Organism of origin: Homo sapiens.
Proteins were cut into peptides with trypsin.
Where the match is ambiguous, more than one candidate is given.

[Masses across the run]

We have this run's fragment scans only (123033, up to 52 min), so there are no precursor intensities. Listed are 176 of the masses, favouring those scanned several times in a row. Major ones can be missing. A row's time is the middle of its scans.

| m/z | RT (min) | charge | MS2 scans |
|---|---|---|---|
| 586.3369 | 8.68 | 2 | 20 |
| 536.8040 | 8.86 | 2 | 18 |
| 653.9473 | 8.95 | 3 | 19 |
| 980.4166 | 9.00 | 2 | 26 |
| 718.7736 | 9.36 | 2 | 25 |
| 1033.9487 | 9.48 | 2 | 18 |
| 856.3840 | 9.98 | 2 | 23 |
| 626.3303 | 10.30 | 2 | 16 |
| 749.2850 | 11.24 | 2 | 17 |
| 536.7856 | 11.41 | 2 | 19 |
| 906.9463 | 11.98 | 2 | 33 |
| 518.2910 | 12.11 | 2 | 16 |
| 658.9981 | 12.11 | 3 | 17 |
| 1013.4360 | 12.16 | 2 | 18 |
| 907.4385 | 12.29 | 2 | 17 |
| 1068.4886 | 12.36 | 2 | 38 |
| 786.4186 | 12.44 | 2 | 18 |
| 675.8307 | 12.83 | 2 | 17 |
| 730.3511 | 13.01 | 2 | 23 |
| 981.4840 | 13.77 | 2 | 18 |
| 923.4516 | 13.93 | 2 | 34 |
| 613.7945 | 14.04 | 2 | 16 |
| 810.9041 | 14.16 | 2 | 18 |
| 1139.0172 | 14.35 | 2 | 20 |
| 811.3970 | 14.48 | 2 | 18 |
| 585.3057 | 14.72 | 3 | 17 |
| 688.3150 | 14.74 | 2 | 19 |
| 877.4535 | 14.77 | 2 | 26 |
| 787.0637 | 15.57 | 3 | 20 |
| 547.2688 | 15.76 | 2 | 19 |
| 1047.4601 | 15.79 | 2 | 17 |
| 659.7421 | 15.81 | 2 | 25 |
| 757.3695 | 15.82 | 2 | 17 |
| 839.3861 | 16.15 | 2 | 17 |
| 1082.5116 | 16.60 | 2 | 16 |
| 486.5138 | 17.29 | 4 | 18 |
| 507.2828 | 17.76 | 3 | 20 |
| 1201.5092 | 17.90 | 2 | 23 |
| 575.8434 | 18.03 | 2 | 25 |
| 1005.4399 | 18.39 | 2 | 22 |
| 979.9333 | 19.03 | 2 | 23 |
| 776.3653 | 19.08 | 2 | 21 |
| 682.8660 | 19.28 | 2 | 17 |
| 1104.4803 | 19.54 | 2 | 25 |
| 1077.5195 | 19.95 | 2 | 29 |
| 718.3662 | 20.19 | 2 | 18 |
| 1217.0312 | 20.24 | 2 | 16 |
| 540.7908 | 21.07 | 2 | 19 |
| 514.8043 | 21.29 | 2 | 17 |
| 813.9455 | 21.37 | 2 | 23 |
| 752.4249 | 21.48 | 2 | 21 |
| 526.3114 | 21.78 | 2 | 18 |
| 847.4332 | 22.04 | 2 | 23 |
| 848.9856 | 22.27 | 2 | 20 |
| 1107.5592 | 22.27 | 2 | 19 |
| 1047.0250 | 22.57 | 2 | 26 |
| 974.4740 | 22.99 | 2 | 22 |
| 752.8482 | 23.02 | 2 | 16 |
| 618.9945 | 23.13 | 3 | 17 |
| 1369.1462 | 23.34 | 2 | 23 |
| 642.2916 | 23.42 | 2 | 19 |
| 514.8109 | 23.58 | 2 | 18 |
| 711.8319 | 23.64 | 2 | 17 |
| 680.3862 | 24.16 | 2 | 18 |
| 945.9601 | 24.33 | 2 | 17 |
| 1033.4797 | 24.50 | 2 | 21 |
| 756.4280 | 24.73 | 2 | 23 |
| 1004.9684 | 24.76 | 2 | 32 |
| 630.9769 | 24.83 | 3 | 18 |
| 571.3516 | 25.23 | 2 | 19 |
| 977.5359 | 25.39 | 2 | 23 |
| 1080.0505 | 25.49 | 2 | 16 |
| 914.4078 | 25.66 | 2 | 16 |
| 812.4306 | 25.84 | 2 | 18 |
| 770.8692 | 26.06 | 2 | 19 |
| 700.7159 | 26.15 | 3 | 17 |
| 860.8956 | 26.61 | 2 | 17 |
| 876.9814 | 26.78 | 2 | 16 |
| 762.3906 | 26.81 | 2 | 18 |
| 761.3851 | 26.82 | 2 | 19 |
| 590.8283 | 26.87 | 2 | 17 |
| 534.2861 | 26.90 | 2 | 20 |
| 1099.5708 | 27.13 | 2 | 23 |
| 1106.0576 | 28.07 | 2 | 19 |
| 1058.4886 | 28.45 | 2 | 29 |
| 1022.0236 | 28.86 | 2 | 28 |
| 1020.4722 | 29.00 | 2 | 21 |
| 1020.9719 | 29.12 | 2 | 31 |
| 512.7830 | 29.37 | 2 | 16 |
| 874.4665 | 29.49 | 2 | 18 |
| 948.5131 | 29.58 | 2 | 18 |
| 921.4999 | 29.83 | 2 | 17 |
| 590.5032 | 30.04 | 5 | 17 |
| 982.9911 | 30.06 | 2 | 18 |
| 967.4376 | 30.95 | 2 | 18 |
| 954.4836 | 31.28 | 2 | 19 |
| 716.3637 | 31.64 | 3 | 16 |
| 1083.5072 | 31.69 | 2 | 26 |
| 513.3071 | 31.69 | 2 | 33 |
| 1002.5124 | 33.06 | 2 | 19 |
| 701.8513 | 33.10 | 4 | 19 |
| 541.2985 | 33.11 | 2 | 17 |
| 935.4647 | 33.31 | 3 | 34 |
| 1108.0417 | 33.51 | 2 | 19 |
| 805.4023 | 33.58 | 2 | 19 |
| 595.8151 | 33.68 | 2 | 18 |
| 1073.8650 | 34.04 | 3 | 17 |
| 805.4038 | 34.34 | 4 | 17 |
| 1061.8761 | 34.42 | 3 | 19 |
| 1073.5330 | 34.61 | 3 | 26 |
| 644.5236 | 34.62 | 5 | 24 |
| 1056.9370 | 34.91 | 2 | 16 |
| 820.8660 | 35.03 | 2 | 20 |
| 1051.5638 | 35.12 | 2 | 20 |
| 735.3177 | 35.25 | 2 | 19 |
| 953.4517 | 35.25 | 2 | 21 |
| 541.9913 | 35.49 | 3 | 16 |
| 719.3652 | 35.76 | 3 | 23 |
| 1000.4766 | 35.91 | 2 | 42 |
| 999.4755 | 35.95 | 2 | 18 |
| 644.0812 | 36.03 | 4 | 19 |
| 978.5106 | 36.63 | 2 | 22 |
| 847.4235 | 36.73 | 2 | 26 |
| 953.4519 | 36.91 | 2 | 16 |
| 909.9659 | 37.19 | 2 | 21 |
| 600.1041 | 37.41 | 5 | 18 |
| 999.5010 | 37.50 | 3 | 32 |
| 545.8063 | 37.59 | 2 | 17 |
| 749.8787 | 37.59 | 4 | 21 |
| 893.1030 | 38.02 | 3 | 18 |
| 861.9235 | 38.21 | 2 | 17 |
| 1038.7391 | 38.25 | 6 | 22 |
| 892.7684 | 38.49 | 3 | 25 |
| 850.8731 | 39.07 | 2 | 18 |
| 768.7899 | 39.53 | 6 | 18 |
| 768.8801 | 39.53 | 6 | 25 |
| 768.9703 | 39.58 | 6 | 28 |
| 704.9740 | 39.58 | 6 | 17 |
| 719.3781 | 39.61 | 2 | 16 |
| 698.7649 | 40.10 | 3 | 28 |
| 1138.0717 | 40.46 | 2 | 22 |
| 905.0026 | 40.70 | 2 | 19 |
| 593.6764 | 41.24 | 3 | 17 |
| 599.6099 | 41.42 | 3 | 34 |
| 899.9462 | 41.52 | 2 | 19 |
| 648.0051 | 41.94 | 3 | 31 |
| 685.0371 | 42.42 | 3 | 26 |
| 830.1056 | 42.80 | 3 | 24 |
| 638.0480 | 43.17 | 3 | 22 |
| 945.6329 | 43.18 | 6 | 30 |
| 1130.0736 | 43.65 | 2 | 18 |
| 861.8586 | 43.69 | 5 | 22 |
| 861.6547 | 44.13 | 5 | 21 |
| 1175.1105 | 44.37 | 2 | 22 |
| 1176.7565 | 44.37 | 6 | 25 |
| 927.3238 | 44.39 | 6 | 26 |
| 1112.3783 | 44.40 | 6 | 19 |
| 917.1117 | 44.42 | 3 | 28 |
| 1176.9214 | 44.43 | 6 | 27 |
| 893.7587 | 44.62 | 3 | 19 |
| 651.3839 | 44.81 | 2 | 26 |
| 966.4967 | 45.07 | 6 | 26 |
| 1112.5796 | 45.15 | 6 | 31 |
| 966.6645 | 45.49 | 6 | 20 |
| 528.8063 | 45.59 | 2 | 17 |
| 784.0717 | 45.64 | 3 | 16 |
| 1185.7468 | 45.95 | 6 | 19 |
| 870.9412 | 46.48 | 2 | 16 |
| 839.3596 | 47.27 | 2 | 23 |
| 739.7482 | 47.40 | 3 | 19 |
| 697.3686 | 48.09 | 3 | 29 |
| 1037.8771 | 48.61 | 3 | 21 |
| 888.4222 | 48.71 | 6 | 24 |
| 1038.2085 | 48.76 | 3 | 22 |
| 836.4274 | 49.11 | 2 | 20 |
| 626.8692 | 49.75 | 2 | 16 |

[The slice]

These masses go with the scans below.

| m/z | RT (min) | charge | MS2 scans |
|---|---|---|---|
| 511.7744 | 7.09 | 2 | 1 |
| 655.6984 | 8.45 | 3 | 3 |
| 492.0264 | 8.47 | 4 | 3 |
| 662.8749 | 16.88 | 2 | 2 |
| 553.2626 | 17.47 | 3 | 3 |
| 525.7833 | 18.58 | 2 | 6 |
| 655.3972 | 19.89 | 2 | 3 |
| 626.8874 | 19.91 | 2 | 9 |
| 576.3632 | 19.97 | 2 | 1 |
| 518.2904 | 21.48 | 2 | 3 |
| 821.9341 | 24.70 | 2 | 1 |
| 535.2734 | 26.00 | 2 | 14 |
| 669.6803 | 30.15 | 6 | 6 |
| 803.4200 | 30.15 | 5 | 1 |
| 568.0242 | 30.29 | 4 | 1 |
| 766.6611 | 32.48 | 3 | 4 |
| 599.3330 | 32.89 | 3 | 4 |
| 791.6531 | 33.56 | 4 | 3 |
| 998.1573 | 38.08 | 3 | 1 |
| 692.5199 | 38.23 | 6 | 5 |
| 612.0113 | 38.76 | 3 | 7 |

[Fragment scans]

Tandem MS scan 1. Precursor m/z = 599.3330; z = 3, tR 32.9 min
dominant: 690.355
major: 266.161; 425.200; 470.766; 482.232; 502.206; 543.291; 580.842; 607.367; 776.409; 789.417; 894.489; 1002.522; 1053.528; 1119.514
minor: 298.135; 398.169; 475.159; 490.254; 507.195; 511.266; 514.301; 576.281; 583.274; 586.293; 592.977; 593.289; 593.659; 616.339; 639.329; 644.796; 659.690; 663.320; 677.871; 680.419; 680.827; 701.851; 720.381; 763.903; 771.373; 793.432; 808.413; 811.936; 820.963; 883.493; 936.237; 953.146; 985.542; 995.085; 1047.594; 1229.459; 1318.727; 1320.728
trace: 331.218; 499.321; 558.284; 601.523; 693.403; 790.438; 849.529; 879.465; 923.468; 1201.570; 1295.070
Peptide call: RLGDTFVLTLSDFRR - near certain
Peak identities:
331.218	y2
543.291	b5
576.281	y4-NH3
593.659	precursor-NH3+++
663.320	y5-NH3
677.871	y11++
690.355	b6
763.903	y13++
776.409	y6-NH3
789.417	b7
793.432	y6
811.936	y14-NH3++
894.489	y7
985.542	b9-H2O

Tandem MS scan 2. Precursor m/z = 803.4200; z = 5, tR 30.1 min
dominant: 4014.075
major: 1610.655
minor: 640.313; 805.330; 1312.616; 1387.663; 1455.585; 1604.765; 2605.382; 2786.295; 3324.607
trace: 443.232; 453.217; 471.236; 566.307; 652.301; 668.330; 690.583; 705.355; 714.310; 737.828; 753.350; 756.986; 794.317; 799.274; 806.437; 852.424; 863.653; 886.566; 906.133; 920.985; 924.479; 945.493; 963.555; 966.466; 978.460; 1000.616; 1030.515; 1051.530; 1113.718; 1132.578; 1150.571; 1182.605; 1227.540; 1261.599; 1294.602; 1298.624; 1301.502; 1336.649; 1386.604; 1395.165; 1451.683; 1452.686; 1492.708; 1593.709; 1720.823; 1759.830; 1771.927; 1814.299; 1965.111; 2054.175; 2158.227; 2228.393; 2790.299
Peptide call: SFVHLEPMSHELPC(cam)GHTQTVQAHYILNGGTLLGLKK - toss-up
Peak identities:
453.217	b4-H2O
471.236	b4
566.307	b5-H2O
886.566	y9
963.555	y18++
1000.616	y10
1113.718	y11
1294.602	b11
1312.616	b23++
1771.927	y32++
2054.175	y19
3324.607	b30-H2O

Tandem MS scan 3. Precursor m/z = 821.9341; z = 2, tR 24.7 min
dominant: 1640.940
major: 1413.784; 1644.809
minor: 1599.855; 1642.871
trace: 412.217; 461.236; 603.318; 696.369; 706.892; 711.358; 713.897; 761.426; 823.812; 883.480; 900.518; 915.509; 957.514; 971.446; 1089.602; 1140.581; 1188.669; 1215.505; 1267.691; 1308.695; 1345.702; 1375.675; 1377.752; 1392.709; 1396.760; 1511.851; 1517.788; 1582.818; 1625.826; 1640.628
Peptide call: KYNELLKSYQWK(carb) - long shot; else K(carb)YNELLKSYQWK - long shot
The fragments leave the site open.
Peak identities (first sequence):
761.426	b6
1267.691	b10

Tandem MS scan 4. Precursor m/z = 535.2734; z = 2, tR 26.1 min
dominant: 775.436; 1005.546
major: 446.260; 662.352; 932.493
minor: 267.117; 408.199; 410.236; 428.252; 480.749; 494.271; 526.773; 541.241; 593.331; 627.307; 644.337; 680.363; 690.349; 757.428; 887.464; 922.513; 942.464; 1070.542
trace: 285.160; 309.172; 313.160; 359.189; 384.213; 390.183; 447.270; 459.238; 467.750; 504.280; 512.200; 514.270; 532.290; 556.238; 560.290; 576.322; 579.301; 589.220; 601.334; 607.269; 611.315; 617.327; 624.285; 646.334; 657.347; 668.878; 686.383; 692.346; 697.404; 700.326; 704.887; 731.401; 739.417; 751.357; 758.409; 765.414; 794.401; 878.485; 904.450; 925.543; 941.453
Peptide call: unassigned

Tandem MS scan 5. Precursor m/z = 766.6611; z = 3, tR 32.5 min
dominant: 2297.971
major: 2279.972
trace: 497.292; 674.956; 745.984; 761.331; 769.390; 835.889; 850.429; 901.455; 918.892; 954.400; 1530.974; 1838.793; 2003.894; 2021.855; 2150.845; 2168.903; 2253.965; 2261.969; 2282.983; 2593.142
Peptide call: EFNAETFTFHADIC(cam)TLSEK + a calcium ion in place of two protons (+37.947 Da) (site open) - toss-up
Peak identities:
850.429	y7
918.892	y15++
954.400	y16++
2021.855	y17
2168.903	y18
2297.971	precursor

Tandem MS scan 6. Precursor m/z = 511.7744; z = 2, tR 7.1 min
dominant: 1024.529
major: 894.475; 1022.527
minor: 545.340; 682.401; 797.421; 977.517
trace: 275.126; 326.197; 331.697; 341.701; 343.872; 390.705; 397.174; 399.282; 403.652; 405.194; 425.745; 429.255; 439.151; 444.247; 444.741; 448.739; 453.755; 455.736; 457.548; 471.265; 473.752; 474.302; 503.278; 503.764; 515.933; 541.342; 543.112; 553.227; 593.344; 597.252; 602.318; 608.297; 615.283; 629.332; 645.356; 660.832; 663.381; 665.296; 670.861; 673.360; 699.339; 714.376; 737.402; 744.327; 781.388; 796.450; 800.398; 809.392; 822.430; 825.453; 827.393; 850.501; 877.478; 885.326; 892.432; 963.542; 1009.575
Peptide call: unassigned

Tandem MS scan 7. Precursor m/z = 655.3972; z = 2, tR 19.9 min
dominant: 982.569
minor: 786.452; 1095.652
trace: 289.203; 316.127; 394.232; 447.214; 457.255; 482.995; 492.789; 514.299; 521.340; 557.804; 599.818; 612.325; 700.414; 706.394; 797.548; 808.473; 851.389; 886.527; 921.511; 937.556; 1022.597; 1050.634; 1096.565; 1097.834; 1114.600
Peptide call: TLLPVSK(cam)PEIR - likely
Peak identities:
514.299	y4
786.452	y6
982.569	y8
1022.597	b9
1095.652	y9

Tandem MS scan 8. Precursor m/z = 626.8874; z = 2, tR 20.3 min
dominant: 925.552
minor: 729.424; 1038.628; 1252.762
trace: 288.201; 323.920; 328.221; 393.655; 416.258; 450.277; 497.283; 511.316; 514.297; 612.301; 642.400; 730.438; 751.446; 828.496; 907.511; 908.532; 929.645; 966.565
Peptide call: TLLPVSKPEIR - near certain
Peak identities:
288.201	y2
328.221	b3
514.297	y4
642.400	y5
729.424	y6
828.496	y7
908.532	y8-NH3
925.552	y8
1038.628	y9
1252.762	precursor

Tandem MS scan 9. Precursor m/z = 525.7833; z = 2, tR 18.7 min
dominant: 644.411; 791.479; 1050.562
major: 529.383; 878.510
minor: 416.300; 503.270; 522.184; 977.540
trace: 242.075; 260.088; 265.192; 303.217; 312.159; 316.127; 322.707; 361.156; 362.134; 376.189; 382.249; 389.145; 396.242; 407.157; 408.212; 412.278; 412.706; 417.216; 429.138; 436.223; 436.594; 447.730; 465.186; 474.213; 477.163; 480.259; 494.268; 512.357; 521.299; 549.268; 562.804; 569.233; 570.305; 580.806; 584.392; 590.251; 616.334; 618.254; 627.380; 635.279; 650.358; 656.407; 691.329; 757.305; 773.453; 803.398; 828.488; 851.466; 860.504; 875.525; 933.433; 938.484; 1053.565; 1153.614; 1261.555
Peptide call: (cam)-DSFDIIKR - likely; else D(cam)SFDIIKR - long shot
The fragments leave the site open.
Peak identities (first sequence):
242.075	b2-H2O
260.088	b2
265.192	y4++
303.217	y2
322.707	y5++
376.189	internal FDI
389.145	b3-H2O
396.242	y6++
407.157	b3
416.300	y3
512.357	y4-NH3
522.184	b4
529.383	y4
627.380	y5-NH3
644.411	y5
791.479	y6
860.504	y7-H2O
878.510	y7
1050.562	precursor

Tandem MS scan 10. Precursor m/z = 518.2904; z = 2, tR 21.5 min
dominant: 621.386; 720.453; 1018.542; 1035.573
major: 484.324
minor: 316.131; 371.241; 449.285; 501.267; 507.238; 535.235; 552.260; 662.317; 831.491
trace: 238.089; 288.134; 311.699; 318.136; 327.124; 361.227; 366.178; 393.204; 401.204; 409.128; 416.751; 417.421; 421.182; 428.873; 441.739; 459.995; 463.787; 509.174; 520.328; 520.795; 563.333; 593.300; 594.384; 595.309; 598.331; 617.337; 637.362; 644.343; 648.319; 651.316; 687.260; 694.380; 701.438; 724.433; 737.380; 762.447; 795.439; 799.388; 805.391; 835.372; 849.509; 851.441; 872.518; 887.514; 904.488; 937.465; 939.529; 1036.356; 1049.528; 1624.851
Peptide call: WEVHLVPR - near certain
Peak identities:
288.134	a2
316.131	b2
366.178	internal EVH
371.241	y3
484.324	y4
552.260	b4
621.386	y5
720.453	y6
831.491	y7-H2O
849.509	y7
1035.573	precursor

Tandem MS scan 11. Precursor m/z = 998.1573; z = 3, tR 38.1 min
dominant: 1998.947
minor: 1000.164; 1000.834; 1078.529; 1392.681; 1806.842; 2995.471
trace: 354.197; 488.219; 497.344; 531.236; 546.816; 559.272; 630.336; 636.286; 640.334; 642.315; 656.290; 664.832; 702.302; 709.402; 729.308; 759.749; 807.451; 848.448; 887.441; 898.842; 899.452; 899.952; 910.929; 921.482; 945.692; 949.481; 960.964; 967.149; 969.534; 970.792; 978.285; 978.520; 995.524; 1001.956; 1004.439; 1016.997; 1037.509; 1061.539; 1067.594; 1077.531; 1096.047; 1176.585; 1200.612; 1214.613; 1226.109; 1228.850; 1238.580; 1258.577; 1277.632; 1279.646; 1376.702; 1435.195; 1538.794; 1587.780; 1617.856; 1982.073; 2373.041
Peptide call: MLLADQ(deam)GQSWKEEVVTVETWQEGSLK - long shot; else MLLADQGQ(deam)SWKEEVVTVETWQEGSLK - long shot; else MLLADQGQSWKEEVVTVETWQEGSLK isolated at M+1 - long shot
Peak identities (first sequence):
656.290	b6-NH3
899.952	b16-H2O++
949.481	b17-H2O++
1077.531	y9
1176.585	y10
1277.632	y11
1376.702	y12
1587.780	y14-NH3

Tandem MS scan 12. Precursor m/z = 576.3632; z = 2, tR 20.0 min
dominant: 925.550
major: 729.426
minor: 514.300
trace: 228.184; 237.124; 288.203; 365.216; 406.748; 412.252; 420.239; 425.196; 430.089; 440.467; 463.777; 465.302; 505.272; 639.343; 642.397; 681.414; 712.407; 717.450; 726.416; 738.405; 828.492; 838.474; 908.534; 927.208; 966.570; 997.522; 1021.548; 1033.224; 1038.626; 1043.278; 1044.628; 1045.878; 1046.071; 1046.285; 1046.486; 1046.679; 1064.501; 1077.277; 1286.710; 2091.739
Against scan 8, this peptide measures about 101.05 Da lighter. The peaks in common include that scan's y2, y4, y5, y6, y7, y8 and y9.
Peptide call: LLPVSKPEIR - near certain
Peak identities:
288.203	y2
365.216	y6++
514.300	y4
642.397	y5
712.407	y6-NH3
729.426	y6
828.492	y7
908.534	y8-NH3
925.550	y8
1038.626	y9

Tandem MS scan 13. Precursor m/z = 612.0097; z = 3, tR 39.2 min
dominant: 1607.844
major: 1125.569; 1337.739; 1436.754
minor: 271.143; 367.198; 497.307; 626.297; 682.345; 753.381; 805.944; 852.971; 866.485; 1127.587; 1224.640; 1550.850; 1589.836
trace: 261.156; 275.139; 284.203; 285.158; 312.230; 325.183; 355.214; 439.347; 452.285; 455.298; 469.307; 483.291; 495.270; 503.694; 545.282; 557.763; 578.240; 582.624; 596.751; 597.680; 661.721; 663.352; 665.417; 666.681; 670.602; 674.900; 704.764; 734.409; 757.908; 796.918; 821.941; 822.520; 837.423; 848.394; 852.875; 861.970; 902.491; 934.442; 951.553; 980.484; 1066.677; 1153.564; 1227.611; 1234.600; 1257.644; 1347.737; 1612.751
Peptide call: LLGNVLVC(cam)VLAHH(cam)FGK - toss-up; else LLGNVLVC(cam)VLAHHFGK(cam) - long shot
The fragments leave the site open.
Peak identities (first sequence):
271.143	internal GNV
285.158	internal LGN
312.230	internal VLV
497.307	b5
545.282	y4
682.345	y5
753.381	y6
1125.569	y9
1224.640	y10
1337.739	y11
1550.850	y13
1607.844	y14

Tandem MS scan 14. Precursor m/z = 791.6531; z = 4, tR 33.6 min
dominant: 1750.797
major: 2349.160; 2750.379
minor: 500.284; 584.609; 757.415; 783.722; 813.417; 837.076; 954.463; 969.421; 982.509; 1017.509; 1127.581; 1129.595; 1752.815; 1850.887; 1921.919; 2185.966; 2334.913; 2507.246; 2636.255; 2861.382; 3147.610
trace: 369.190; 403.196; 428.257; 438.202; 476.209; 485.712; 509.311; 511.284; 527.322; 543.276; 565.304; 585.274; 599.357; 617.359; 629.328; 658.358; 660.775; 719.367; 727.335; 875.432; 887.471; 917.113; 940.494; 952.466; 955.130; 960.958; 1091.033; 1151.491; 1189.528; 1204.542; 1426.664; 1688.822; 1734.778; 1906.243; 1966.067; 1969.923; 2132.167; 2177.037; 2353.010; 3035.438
Peptide call: VSVQLEASPAFLAVPVEKEQAPHCICANGR - toss-up
Peak identities:
403.196	internal SPAF
485.712	y9++
500.284	internal PAFLA
509.311	b5-H2O
527.322	b5
584.609	y16+++
585.274	y11++
952.466	y18-H2O++
982.509	b10
1129.595	b11
1426.664	y13
1734.778	y16-NH3
1850.887	y17
1921.919	y18
2750.379	y26
2861.382	y27-NH3

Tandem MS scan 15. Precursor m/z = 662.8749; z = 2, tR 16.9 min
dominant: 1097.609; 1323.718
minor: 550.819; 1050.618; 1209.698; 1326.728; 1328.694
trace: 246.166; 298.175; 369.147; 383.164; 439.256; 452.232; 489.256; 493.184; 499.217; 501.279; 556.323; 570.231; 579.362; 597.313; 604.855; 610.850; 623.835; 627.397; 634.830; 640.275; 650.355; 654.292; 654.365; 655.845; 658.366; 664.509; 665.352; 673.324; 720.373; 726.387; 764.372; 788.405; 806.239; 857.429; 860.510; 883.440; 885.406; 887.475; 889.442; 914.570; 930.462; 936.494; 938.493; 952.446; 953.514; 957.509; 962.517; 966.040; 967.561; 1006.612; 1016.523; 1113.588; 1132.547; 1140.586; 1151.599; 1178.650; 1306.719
Peptide call: NLPIVERPVC(cam)K - long shot
Peak identities:
439.256	internal PIVE
654.365	precursor-NH3++
788.405	y6
887.475	y7
1097.609	y9
1178.650	b10

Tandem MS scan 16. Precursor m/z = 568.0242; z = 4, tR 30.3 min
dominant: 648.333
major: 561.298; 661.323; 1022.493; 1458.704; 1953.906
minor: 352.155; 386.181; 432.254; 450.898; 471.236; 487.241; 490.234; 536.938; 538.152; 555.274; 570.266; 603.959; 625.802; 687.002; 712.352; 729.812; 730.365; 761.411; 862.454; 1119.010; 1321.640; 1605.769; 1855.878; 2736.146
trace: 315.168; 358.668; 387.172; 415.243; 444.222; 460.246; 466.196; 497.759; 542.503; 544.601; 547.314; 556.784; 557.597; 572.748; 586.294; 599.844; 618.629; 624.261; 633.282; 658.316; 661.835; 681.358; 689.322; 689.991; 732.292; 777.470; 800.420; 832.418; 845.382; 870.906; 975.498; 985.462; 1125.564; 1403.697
Peptide call: NAETFTFHADIC(cam)TLSEKER - very likely
Peak identities:
386.181	internal TFH
432.254	y3
466.196	b8-NH3++
561.298	y4
618.629	y15+++
625.802	y10++
648.333	y5
661.323	y11++
761.411	y6
845.382	y14-NH3++
862.454	y7
1022.493	y8
1321.640	y11
1458.704	y12
1605.769	y13

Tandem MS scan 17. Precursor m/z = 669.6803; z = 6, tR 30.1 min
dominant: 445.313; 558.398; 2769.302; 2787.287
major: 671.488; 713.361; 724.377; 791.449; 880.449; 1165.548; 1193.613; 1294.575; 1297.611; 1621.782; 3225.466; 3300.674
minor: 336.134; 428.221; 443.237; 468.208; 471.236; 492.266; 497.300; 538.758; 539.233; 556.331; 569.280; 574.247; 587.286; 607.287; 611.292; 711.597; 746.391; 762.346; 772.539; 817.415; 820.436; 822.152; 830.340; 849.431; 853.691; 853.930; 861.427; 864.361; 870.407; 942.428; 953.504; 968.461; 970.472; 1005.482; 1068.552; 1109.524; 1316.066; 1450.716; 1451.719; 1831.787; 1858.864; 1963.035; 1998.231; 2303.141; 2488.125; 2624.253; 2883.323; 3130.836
Peptide call: SFVHLEPMSHELPC(cam)GHTQTVQAHYILNGGTLLGLKK - very likely
Peak identities:
445.313	y4
471.236	b4
558.398	y5
671.488	y6
713.361	b6
772.539	y7
1068.552	y29+++
1165.548	b10
1294.575	b11
1858.864	b16
2624.253	b23
2769.302	b24-H2O
2787.287	b24
2883.323	b25-NH3
3300.674	y30

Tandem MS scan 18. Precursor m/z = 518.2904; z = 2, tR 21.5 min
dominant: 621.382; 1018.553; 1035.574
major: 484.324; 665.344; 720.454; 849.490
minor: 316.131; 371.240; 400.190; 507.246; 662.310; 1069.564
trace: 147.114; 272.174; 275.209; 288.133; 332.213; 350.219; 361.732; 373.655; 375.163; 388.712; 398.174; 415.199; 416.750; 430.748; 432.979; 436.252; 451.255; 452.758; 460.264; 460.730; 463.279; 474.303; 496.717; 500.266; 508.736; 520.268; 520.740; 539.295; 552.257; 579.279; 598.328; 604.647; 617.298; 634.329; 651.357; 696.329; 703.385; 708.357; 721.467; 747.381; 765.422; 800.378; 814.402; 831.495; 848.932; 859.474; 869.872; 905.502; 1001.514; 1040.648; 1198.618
Same precursor as scan 10 and at about the same time. Recurring here: scan 10's b2, b4, y3, y4, y5, y6 and y7.
Peptide call: WEVHLVPR - near certain
Peak identities:
272.174	y2
288.133	a2
316.131	b2
350.219	internal VHL
371.240	y3
415.199	b3
484.324	y4
552.257	b4
621.382	y5
665.344	b5
720.454	y6
831.495	y7-H2O
849.490	y7
1035.574	precursor

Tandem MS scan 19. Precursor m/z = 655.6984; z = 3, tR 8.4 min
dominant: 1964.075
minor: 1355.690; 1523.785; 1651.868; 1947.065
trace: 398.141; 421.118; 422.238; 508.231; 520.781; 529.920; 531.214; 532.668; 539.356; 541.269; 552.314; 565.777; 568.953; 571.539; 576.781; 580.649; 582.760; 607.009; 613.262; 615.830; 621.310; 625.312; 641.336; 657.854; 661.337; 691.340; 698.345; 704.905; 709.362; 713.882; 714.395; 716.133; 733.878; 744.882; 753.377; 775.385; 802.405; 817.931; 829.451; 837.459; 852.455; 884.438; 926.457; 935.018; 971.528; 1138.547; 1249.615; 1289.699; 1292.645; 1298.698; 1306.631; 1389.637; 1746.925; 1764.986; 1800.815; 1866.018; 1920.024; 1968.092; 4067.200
Peptide call: VTIKPAPE(cam)TEKRPQDAK - likely; else VTIKPAPETEK(cam)RPQDAK - long shot
The fragments leave the site open.
Peak identities (first sequence):
539.356	b5
541.269	y5-NH3
621.310	y10-NH3++
713.882	y12++
714.395	y6
753.377	y13-H2O++
817.931	y14-NH3++
971.528	y8
1355.690	y11
1523.785	y13
1651.868	y14
1746.925	y15-H2O
1764.986	y15
1866.018	y16

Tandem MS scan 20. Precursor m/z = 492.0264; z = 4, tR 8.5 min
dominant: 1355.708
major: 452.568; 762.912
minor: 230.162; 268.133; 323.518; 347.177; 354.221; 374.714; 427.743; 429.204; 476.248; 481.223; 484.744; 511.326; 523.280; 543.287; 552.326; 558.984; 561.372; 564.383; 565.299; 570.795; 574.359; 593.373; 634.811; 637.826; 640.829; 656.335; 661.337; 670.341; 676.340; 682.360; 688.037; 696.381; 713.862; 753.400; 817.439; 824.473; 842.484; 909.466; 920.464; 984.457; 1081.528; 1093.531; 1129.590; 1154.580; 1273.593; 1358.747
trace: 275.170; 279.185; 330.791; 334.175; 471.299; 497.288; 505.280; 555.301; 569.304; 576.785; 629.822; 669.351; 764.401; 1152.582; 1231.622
Peptide call: VTIKPAPETE(cam)KRPQDAK - long shot; else VTIKPAPETEKRPQDAK(cam) - long shot
The fragments leave the site open.
Peak identities (first sequence):
354.221	b7++
452.568	y11+++
476.248	y12+++
565.299	y9++
593.373	b6-NH3
629.822	y10++
669.351	y11-H2O++
696.381	y6-H2O
713.862	y12++
753.400	y13-H2O++
817.439	y14-H2O++
824.473	y7-H2O
842.484	y7
1129.590	y9
1355.708	y11

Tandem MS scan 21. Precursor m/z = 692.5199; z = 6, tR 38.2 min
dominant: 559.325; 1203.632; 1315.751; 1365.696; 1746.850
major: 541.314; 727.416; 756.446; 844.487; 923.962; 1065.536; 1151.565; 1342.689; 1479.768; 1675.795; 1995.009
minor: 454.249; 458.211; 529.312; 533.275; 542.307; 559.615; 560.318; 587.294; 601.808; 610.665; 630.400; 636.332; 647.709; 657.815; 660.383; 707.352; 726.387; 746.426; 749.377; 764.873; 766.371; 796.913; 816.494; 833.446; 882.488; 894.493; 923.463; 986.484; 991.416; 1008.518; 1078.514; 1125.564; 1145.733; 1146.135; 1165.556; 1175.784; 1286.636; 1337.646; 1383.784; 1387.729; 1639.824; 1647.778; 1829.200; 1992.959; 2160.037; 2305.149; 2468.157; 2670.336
Peptide call: RTLTSVSVFVDHHLAPSFYFVAFYYHGDHPVANSLR - very likely
Peak identities:
533.275	y10++
541.314	b5-H2O
542.307	y5-H2O
559.325	b5
560.318	y5
601.808	y11++
727.416	b7-H2O
756.446	y7
764.873	y13++
816.494	a8
844.487	b8
923.463	y16++
923.962	y16++ iso1
1008.518	y9
1065.536	y10
1078.514	y18++
1342.689	b12
1479.768	b13
1675.795	y14
1746.850	y15
1992.959	y17
1995.009	b18
2305.149	b20

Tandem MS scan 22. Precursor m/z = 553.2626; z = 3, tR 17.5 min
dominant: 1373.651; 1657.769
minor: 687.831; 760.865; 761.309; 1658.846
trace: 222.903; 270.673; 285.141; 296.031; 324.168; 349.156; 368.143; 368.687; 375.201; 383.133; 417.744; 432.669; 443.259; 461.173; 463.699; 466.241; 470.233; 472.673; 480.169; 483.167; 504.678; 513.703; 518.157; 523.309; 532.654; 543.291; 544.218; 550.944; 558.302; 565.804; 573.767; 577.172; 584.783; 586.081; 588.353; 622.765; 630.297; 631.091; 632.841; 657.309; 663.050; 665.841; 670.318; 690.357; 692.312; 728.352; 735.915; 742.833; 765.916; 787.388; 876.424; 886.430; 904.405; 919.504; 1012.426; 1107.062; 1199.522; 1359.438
Peptide call: HFPDRETWVDAER - likely
Peak identities:
375.201	y3
584.783	b9++
760.865	y12++
876.424	y7
1373.651	y11
1657.769	precursor

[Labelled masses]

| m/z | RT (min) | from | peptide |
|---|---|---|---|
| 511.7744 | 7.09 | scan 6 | not assigned |
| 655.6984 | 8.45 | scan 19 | VTIKPAPE(cam)TEKRPQDAK (uncertain) |
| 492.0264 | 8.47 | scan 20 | VTIKPAPETE(cam)KRPQDAK (only a guess) |
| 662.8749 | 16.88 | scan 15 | NLPIVERPVC(cam)K (only a guess) |
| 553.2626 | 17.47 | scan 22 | HFPDRETWVDAER (uncertain) |
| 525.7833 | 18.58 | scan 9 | (cam)-DSFDIIKR (site uncertain) |
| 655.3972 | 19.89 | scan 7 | TLLPVSK(cam)PEIR (uncertain) |
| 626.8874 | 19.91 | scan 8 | TLLPVSKPEIR |
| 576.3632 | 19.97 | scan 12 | LLPVSKPEIR |
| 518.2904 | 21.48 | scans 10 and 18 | WEVHLVPR |
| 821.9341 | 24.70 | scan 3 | KYNELLKSYQWK(carb) (only a guess) |
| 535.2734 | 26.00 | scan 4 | not assigned |
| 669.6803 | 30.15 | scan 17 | SFVHLEPMSHELPC(cam)GHTQTVQAHYILNGGTLLGLKK |
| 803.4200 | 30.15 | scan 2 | SFVHLEPMSHELPC(cam)GHTQTVQAHYILNGGTLLGLKK (uncertain) |
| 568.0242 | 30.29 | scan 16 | NAETFTFHADIC(cam)TLSEKER |
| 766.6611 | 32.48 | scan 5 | EFNAETFTFHADIC(cam)TLSEK + a calcium ion in place of two protons (+37.947 Da) (site open) (only a guess) |
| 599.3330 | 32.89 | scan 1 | RLGDTFVLTLSDFRR |
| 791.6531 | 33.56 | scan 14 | VSVQLEASPAFLAVPVEKEQAPHCICANGR (uncertain) |
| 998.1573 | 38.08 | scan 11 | MLLADQ(deam)GQSWKEEVVTVETWQEGSLK (only a guess) |
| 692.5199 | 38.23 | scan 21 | RTLTSVSVFVDHHLAPSFYFVAFYYHGDHPVANSLR |
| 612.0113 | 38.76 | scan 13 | LLGNVLVC(cam)VLAHH(cam)FGK (only a guess) |